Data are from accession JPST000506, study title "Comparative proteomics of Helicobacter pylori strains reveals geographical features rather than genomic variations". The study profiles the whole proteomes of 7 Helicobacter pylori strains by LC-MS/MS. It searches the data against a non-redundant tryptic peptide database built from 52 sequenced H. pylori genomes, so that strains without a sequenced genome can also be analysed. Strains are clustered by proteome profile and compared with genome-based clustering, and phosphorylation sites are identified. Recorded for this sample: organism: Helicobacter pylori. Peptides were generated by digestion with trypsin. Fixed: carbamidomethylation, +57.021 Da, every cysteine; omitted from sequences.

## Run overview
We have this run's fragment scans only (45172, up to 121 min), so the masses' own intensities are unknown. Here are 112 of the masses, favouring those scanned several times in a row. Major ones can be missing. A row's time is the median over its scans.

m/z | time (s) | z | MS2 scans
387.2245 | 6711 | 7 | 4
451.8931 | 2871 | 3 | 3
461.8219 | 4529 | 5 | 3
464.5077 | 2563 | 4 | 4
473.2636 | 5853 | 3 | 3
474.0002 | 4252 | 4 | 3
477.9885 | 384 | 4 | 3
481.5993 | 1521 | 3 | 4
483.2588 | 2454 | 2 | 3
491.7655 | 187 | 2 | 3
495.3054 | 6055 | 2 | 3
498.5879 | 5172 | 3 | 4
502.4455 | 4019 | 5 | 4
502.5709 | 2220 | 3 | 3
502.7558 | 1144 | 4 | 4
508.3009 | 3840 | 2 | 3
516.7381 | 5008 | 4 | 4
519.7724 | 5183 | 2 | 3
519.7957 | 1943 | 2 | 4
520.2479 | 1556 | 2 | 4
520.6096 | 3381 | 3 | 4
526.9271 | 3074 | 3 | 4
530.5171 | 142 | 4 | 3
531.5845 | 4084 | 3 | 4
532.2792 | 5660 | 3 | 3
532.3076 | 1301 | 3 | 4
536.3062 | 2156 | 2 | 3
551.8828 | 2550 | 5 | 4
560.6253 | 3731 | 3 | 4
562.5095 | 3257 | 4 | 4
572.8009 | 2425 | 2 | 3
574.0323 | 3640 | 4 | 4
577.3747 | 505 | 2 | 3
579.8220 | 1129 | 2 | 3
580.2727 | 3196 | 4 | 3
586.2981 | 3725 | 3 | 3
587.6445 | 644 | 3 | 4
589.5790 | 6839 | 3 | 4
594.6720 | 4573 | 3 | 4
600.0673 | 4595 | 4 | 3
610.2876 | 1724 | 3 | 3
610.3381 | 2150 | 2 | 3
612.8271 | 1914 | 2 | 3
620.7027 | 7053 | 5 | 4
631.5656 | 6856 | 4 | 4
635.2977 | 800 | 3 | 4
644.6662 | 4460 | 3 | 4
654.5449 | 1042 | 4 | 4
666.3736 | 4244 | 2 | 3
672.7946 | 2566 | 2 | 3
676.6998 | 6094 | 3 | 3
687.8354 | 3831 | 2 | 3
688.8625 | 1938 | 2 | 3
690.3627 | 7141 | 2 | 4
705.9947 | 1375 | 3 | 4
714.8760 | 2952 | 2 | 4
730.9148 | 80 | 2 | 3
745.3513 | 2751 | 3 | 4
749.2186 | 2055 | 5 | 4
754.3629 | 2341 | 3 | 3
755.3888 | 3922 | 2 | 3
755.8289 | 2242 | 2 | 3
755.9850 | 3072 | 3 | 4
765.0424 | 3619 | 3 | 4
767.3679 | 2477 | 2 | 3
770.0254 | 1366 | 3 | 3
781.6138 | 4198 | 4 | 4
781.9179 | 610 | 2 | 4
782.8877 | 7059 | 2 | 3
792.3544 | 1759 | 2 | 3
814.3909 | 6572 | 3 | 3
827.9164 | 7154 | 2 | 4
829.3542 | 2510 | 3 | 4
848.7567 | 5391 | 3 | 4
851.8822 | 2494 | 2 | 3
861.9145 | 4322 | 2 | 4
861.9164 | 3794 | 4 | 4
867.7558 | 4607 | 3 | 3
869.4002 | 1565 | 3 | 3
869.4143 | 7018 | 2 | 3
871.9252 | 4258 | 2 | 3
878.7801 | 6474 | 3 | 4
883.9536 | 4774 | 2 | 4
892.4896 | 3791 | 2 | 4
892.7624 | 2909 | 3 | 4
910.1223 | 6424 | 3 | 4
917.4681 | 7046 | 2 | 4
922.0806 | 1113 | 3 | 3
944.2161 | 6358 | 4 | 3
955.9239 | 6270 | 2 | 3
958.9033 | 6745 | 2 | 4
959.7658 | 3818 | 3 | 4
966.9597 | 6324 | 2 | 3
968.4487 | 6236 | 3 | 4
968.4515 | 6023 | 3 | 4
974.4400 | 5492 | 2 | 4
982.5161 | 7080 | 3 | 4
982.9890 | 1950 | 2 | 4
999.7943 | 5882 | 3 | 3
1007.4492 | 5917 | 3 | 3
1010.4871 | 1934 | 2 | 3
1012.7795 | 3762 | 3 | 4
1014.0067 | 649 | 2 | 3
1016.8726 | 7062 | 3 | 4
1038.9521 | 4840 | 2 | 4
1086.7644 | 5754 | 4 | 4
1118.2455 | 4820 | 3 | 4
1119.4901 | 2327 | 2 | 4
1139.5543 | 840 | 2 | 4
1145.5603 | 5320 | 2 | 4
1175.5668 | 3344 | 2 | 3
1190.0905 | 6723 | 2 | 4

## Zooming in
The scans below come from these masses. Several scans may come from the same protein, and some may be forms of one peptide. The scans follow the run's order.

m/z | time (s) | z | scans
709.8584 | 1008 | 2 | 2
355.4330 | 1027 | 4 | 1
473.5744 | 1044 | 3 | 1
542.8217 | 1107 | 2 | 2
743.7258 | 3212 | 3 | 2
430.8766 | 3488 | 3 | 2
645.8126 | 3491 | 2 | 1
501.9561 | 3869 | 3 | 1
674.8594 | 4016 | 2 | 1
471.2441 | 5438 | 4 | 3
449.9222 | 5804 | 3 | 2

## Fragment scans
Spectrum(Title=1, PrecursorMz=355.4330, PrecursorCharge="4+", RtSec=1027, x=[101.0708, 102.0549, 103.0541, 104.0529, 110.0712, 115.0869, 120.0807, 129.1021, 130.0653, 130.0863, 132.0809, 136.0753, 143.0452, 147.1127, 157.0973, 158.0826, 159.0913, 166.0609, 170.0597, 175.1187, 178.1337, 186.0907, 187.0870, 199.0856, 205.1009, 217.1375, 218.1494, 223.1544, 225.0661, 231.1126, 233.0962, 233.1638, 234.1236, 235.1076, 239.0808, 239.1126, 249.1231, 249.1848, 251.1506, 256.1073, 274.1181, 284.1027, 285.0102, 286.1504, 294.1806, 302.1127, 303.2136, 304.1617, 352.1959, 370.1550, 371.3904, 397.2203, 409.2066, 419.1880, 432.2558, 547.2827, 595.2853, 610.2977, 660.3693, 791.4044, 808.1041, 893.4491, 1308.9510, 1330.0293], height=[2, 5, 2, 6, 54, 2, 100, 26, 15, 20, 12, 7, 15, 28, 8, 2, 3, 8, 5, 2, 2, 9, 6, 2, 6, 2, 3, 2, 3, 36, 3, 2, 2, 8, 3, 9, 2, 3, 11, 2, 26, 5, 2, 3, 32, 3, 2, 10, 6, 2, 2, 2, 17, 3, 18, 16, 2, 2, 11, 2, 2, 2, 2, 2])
Matched peaks:
120.08 → Imm-F
110.07 → Imm-H
147.11 → y1
129.10 → y1-H2O
130.09 → y1-NH3
432.26 → y3
547.28 → y4
251.15 → int(LH)
660.37 → y5
239.11 → int(HT)
205.10 → int(TM-CO)
104.05 → Imm-M
352.20 → int(LHT)
102.05 → a1
286.15 → int(ER)
233.10 → int(TM)
303.21 → y2
223.15 → int(LH-CO)
791.40 → y6
249.12 → a2
610.30 → b5-H2O
370.16 → int(HTM)
Call: EFLHTMLDERK
Assignment confidence: near certain
Other contenders: -

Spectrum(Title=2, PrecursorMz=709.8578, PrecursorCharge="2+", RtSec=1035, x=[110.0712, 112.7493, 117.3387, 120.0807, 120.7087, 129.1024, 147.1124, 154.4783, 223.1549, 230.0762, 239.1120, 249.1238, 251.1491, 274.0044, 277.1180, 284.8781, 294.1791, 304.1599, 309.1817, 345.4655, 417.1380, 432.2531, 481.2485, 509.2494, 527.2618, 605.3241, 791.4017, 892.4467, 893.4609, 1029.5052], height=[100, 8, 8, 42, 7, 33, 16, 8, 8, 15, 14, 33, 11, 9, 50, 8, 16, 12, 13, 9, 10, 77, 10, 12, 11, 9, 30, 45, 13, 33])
Same neutral mass as scan 1, in a different charge state and at about the same time. The peaks in common include scan 1's y1, y3 and y6.
Matched peaks:
110.07 → Imm-H
432.25 → y3
277.12 → b2
892.45 → y7
120.08 → Imm-F
1029.51 → y8
249.12 → a2
129.10 → y1-H2O
791.40 → y6
147.11 → y1
239.11 → int(HT)
509.25 → b4-H2O
527.26 → b4
251.15 → int(LH)
223.15 → int(LH-CO)
Call: EFLHTMLDERK
Assignment confidence: near certain
Other contenders: -

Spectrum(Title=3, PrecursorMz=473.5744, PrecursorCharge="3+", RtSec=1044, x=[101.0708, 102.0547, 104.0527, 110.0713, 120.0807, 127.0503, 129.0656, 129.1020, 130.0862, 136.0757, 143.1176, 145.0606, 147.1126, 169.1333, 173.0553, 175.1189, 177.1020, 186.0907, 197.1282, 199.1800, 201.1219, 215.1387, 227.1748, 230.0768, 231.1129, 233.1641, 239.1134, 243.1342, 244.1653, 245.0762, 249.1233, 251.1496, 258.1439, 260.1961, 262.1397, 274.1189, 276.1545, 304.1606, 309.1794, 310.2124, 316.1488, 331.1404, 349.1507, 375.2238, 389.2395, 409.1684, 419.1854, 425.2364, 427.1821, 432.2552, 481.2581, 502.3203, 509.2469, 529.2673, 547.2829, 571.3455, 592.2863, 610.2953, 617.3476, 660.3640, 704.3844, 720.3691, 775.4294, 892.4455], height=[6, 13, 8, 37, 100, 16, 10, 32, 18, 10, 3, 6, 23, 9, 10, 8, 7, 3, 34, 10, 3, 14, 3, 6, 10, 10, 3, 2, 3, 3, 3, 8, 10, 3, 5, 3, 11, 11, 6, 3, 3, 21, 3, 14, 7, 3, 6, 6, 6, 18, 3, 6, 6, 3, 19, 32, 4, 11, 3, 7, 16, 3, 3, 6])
The same neutral mass as scan 2, at another charge and at about the same time. Recurring here: scan 2's y1, y3 and y7.
Matched peaks:
120.08 → Imm-F
110.07 → Imm-H
129.10 → y1-H2O
147.11 → y1
547.28 → y4
432.26 → y3
130.09 → y1-NH3
102.05 → a1
610.30 → b5-H2O
104.05 → Imm-M
660.36 → y5
892.45 → y7
509.25 → b4-H2O
249.12 → a2
529.27 → y4-H2O
Call: EFLHTMLDERK
Assignment confidence: near certain
Other contenders: -

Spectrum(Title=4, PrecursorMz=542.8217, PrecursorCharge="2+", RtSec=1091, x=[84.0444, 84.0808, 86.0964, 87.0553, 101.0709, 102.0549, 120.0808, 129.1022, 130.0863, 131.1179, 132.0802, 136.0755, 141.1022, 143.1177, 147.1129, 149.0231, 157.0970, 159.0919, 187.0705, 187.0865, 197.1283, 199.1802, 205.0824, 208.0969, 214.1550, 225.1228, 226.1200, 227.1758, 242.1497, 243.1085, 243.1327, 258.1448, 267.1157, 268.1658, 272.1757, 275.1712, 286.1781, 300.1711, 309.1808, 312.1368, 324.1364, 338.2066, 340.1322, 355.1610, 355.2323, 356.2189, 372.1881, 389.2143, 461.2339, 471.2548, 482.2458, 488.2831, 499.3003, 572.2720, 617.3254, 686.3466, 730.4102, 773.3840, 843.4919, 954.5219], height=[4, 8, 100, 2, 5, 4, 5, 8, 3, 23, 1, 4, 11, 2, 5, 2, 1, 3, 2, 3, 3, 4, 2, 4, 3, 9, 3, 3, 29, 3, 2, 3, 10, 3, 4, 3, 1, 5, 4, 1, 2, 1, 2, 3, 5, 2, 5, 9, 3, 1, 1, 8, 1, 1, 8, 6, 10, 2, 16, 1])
Matched peaks:
86.10 → Imm-L/I
242.15 → b2
843.49 → y7
730.41 → y6
225.12 → b2-NH3
389.21 → y3
617.33 → y5
488.28 → y4
129.10 → y1-H2O
84.08 → Imm-K-NH3
147.11 → y1
372.19 → y3-NH3
101.07 → Imm-Q
355.23 → b3
84.04 → Imm-E-H2O
199.18 → int(LL-CO)
102.05 → Imm-E
227.18 → int(LL)
130.09 → y1-NH3
214.16 → a2
243.11 → int(NQ)
275.17 → y2
258.14 → y2-NH3
243.13 → int(LE)
356.22 → int(LLE)
87.06 → Imm-N
338.21 → b3-NH3
954.52 → y8-NH3
471.25 → y4-NH3
Call: LQLLEVNQK
Assignment confidence: near certain
Other contenders: -

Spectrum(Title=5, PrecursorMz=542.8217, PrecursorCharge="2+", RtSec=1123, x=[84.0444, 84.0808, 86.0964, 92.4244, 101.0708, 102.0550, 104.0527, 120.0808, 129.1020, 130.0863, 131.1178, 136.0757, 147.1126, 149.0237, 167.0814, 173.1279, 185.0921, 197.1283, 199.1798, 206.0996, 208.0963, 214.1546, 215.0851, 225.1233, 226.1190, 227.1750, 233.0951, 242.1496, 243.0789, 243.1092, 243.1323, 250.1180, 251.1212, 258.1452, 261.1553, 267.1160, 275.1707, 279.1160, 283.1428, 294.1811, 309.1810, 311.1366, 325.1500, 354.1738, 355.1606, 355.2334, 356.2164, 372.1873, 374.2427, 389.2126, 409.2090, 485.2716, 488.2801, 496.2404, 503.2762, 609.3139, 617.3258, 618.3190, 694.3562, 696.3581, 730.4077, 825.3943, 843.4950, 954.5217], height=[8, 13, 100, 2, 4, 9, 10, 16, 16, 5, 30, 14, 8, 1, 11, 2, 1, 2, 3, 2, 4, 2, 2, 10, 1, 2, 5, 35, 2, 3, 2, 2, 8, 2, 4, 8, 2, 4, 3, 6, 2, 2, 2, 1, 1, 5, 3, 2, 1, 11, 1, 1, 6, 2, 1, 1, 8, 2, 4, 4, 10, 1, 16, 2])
Same precursor as scan 4. Shared peaks include scan 4's b3, y1, y2, y3, y4, y5, y6 and y7.
Matched peaks:
86.10 → Imm-L/I
242.15 → b2
129.10 → y1-H2O
843.50 → y7
84.08 → Imm-K-NH3
389.21 → y3
225.12 → b2-NH3
730.41 → y6
102.06 → Imm-E
617.33 → y5
147.11 → y1
84.04 → Imm-E-H2O
488.28 → y4
130.09 → y1-NH3
355.23 → b3
101.07 → Imm-Q
199.18 → int(LL-CO)
356.22 → int(LLE)
243.11 → int(NQ)
214.15 → a2
275.17 → y2
258.15 → y2-NH3
372.19 → y3-NH3
227.18 → int(LL)
243.13 → int(LE)
954.52 → y8-NH3
Call: LQLLEVNQK
Assignment confidence: near certain
Other contenders: -
Likely also present: EMESLSDFK (2+), giving y2 294.18, y3 409.21, y4 496.24, y6 696.36, y7 825.39

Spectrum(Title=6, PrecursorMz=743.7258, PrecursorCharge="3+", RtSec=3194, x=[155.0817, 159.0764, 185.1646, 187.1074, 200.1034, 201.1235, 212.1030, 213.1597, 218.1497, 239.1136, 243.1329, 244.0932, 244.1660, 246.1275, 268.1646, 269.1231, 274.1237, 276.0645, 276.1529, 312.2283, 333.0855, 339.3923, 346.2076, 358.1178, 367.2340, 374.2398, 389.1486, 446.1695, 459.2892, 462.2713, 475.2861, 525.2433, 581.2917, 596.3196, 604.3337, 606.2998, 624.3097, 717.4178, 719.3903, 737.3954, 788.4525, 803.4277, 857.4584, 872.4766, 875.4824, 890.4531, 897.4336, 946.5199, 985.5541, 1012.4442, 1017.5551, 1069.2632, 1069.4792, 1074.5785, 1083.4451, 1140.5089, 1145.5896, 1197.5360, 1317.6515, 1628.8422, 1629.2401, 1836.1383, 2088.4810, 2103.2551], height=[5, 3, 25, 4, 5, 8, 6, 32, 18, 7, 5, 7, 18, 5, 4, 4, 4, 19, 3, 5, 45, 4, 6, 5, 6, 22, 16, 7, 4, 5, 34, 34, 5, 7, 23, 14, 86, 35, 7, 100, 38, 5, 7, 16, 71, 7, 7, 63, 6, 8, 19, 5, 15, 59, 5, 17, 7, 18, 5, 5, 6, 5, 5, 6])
Matched peaks:
213.16 → b2
185.16 → a2
890.45 → y8
346.21 → y3
312.23 → b3
803.43 → y7
459.29 → y4
Call: VIVTPGLVESNTESNETLAQK
Assignment confidence: likely
Other contenders: VIVTPGLVESNTESNETLQAK, long shot
These differ by one swap of neighbours.

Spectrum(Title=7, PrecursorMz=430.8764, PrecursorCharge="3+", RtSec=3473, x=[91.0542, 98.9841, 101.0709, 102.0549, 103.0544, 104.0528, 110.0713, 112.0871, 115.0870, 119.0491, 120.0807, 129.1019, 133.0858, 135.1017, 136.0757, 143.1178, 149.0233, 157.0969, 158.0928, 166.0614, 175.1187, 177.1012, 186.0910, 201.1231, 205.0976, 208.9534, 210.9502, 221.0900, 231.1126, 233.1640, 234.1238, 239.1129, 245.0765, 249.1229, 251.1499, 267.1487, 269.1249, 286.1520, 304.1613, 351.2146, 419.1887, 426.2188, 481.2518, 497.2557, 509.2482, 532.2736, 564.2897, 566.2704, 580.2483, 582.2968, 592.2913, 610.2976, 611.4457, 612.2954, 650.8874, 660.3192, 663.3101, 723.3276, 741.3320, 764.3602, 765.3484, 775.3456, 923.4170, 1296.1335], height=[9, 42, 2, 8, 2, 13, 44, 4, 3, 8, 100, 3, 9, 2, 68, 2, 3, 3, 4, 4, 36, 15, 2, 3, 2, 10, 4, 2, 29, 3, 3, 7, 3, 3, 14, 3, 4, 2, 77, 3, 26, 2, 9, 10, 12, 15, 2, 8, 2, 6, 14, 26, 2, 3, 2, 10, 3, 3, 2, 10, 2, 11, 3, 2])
Relative to scan 2, the neutral mass is about 128.09 Da lighter. Shifted by that mass: that scan's y3 to 304.16 (y2 here), y6 to 663.31 (y5 here), y7 to 764.36 (y6 here).
Matched peaks:
120.08 → Imm-F
304.16 → y2
110.07 → Imm-H
175.12 → y1
419.19 → y3
610.30 → b5-H2O
532.27 → y4
251.15 → int(LH)
104.05 → Imm-M
509.25 → b4-H2O
764.36 → y6
102.05 → a1
239.11 → int(HT)
112.09 → Imm-R-NH3
158.09 → y1-NH3
663.31 → y5
249.12 → a2
245.08 → int(DE)
741.33 → b6-H2O
286.15 → y2-H2O
Call: EFLHTMLDER
Assignment confidence: near certain
Other contenders: -

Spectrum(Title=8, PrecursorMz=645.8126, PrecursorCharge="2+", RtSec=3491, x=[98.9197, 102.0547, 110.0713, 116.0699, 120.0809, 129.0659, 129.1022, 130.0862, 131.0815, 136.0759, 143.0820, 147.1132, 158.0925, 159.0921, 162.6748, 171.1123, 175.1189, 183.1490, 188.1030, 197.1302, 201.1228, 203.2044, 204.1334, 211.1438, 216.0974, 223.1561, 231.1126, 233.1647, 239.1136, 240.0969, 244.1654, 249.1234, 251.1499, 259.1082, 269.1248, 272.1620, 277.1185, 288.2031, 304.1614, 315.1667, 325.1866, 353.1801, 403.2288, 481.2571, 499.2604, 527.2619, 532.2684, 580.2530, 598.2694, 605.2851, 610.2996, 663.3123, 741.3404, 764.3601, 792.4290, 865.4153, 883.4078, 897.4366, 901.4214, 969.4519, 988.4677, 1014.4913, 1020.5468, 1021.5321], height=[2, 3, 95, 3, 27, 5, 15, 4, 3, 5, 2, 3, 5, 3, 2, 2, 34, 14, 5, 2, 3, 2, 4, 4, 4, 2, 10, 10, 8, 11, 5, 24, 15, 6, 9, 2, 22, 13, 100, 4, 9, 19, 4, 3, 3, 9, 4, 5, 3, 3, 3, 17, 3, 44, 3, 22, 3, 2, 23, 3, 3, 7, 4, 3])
Same neutral mass as scan 7, at another charge and at about the same time. The peaks in common include that scan's y1, y2, y4, y5 and y6.
Matched peaks:
304.16 → y2
110.07 → Imm-H
764.36 → y6
175.12 → y1
120.08 → Imm-F
249.12 → a2
901.42 → y7
277.12 → b2
663.31 → y5
251.15 → int(LH)
527.26 → b4
239.11 → int(HT)
259.11 → b2-H2O
158.09 → y1-NH3
532.27 → y4
610.30 → b5-H2O
969.45 → b8-H2O
102.05 → a1
883.41 → y7-H2O
741.34 → b6-H2O
223.16 → int(LH-CO)
Call: EFLHTMLDER
Assignment confidence: near certain
Other contenders: -

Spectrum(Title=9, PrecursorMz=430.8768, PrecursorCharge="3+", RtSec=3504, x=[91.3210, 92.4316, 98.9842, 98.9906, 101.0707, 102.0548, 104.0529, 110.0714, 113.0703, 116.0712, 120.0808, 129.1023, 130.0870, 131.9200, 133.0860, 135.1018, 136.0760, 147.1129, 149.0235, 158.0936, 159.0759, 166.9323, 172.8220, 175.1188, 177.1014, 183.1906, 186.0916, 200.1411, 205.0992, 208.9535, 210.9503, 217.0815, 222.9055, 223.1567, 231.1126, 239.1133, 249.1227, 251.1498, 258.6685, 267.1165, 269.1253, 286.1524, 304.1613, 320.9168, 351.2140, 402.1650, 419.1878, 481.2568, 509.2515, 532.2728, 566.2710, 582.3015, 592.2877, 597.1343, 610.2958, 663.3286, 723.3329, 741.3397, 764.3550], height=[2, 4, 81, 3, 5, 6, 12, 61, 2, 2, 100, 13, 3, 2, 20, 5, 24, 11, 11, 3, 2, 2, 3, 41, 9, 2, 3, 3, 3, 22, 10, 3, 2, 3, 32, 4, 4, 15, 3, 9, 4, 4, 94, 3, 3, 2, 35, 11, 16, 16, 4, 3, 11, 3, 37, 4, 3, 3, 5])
The same precursor as scan 7. Shared peaks include that scan's y1, y2, y3, y4 and y6.
Matched peaks:
120.08 → Imm-F
304.16 → y2
110.07 → Imm-H
175.12 → y1
610.30 → b5-H2O
419.19 → y3
509.25 → b4-H2O
532.27 → y4
251.15 → int(LH)
104.05 → Imm-M
102.05 → a1
764.36 → y6
239.11 → int(HT)
249.12 → a2
286.15 → y2-H2O
158.09 → y1-NH3
741.34 → b6-H2O
223.16 → int(LH-CO)
402.17 → y3-NH3
Call: EFLHTMLDER
Assignment confidence: near certain
Other contenders: -

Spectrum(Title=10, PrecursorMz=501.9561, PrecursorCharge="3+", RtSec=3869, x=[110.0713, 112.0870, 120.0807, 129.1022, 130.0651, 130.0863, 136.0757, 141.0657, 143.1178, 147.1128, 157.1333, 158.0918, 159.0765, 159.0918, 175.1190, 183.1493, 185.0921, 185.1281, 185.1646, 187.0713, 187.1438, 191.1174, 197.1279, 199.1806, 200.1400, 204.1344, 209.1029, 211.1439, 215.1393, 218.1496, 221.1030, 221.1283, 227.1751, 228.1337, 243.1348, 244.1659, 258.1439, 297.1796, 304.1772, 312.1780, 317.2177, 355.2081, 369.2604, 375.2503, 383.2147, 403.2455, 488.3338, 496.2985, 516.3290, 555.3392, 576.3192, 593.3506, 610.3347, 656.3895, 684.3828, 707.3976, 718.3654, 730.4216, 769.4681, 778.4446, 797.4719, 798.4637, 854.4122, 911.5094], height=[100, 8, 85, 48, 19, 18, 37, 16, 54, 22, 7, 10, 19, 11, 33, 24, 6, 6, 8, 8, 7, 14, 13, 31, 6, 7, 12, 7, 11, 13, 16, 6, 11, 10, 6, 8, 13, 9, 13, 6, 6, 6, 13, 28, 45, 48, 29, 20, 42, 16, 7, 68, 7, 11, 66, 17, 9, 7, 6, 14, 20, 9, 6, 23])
Matched peaks:
110.07 → Imm-H
593.35 → y5
684.38 → b5
383.21 → y3
175.12 → y1
911.51 → b7
496.30 → y4
797.47 → b6
707.40 → y6
555.34 → b4
369.26 → b3
159.09 → Imm-W
656.39 → a5
158.09 → y1-NH3
297.18 → y5++
112.09 → Imm-R-NH3
576.32 → y5-NH3
312.18 → y2
769.47 → a6
Call: RLVWELNPIAHR
Assignment confidence: near certain
Other contenders: -

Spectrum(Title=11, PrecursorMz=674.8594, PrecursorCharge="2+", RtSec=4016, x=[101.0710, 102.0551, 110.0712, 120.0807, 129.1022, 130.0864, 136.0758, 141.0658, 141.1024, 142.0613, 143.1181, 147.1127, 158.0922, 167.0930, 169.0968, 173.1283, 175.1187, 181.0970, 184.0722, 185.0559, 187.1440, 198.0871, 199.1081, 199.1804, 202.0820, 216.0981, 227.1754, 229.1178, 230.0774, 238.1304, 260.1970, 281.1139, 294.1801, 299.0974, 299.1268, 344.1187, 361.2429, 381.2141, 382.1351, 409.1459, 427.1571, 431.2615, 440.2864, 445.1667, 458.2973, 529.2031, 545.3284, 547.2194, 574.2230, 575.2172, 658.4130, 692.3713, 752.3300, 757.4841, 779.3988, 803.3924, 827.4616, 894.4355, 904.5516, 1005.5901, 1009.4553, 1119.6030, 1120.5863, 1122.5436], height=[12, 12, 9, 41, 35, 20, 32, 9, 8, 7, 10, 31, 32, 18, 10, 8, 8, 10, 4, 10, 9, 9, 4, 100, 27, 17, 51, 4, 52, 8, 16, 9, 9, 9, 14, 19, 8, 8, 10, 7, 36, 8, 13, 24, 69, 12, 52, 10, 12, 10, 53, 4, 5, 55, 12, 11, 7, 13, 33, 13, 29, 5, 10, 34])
Matched peaks:
199.18 → a2
227.18 → b2
120.08 → Imm-F
129.10 → y1-H2O
1122.54 → y10
147.11 → y1
1009.46 → y9
130.09 → y1-NH3
260.20 → y2
894.44 → y8
779.40 → y7
431.26 → y4
692.37 → y6
Call: IIIDDSFNGNLK
Assignment confidence: near certain
Other contenders: -

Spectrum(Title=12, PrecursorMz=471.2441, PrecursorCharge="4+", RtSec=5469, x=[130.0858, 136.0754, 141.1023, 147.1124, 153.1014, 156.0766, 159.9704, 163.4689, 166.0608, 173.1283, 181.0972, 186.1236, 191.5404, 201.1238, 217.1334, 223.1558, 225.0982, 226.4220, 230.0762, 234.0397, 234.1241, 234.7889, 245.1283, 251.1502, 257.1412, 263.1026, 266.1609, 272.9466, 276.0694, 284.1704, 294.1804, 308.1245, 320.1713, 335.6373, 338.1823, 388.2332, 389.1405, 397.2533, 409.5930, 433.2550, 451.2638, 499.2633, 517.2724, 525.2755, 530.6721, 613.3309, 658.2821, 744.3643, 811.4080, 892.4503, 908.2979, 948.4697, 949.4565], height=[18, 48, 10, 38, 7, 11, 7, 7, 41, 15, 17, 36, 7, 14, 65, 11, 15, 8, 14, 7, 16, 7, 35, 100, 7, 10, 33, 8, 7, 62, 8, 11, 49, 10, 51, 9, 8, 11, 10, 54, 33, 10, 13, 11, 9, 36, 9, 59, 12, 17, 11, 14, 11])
Matched peaks:
251.15 → b2
217.13 → b4-H2O++
284.17 → y2
744.36 → y6
433.26 → b4-H2O
338.18 → b3
320.17 → b3-H2O
147.11 → y1
613.33 → y5
245.13 → int(PF)
266.16 → y2-H2O
451.26 → b4
130.09 → y1-NH3
173.13 → int(SI-CO)
225.10 → int(HS)
230.08 → int(DN)
201.12 → int(SI)
223.16 → a2
397.25 → y3
Call: IHSIIDNTPFMSEIHK
Assignment confidence: near certain
Other contenders: -

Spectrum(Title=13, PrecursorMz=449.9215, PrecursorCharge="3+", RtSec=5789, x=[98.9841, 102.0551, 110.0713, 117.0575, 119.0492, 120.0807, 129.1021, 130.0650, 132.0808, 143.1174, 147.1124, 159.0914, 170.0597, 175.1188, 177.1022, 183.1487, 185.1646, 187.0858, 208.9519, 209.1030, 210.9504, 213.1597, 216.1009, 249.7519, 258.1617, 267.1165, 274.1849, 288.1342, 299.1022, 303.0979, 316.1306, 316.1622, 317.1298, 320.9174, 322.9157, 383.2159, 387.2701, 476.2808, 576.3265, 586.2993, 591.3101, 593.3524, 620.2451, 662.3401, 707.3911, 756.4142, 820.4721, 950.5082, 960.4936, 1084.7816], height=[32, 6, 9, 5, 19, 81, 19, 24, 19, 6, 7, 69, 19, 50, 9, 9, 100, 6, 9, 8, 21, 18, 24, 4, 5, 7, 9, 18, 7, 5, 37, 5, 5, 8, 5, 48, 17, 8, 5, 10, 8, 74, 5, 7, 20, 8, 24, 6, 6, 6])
Compared with scan 10, the neutral mass is about 156.10 Da lighter. Recurring here: that scan's y1, y3, y5 and y6. Shifted by that mass: scan 10's b3 to 213.16 (b2 here).
Matched peaks:
185.16 → a2
593.35 → y5
159.09 → Imm-W
175.12 → y1
383.22 → y3
316.13 → int(WE)
820.47 → y7
707.39 → y6
288.13 → int(WE-CO)
213.16 → b2
110.07 → Imm-H
209.10 → int(AH)
102.06 → Imm-E
576.33 → y5-NH3
Call: LVWELNPIAHR
Assignment confidence: near certain
Other contenders: -

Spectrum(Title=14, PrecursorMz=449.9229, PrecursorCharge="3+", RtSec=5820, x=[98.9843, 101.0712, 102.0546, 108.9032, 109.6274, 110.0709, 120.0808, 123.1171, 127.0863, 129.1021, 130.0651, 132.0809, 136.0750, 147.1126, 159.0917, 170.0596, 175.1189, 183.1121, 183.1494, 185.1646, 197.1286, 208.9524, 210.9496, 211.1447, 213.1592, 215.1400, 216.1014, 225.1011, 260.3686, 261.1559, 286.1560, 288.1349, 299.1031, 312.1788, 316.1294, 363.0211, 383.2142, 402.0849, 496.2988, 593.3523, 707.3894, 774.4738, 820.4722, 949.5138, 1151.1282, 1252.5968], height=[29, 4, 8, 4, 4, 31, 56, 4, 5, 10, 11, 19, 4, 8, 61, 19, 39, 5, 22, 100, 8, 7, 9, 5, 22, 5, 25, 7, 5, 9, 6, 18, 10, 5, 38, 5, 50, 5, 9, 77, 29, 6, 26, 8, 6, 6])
Same precursor as scan 13. Shared peaks include scan 13's b2, y1, y3, y5, y6 and y7.
Matched peaks:
185.16 → a2
593.35 → y5
159.09 → Imm-W
383.21 → y3
175.12 → y1
316.13 → int(WE)
110.07 → Imm-H
707.39 → y6
820.47 → y7
183.15 → int(PI-CO)
213.16 → b2
288.13 → int(WE-CO)
496.30 → y4
949.51 → y8
102.05 → Imm-E
286.16 → int(VW)
312.18 → y2
211.14 → int(PI)
Call: LVWELNPIAHR
Assignment confidence: near certain
Other contenders: -

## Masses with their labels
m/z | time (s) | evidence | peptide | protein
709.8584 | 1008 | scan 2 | EFLHTMLDERK | ctkA
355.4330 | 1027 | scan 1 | EFLHTMLDERK | ctkA
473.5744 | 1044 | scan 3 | EFLHTMLDERK | ctkA
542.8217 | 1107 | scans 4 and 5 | LQLLEVNQK | UDP-N-acetylmuramoyl-tripeptide--D-alanyl-D-alanine ligase (A0A7K1P0S8)
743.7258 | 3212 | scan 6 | VIVTPGLVESNTESNETLAQK (uncertain) | UDP-N-acetylmuramoyl-tripeptide--D-alanyl-D-alanine ligase (A0A7K1P0S8), if the peptide is right
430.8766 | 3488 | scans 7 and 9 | EFLHTMLDER | ctkA
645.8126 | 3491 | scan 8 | EFLHTMLDER | ctkA
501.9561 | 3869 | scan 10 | RLVWELNPIAHR | a variant or close relative of UDP-N-acetylmuramoyl-tripeptide--D-alanyl-D-alanine ligase (A0A7K1P0S8)
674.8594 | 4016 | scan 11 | IIIDDSFNGNLK | UDP-N-acetylmuramoyl-tripeptide--D-alanyl-D-alanine ligase (A0A7K1P0S8)
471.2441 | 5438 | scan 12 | IHSIIDNTPFMSEIHK | ctkA
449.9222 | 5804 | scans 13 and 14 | LVWELNPIAHR | a variant or close relative of UDP-N-acetylmuramoyl-tripeptide--D-alanyl-D-alanine ligase (A0A7K1P0S8)

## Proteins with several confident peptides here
- Scans 1, 2, 3, 7, 8, 9 and 12: 3 peptides of Serine/threonine-protein kinase CtkA (ctkA, Q9ZKJ5). These scans cover residues 253-279 of its 325 residues.
- Scans 4, 5, 10, 11, 13 and 14: 4 peptides of UDP-N-acetylmuramoyl-tripeptide--D-alanyl-D-alanine ligase (F7218_05270, A0A7K1P0S8) or of its close relatives. Scan 6 may belong here too.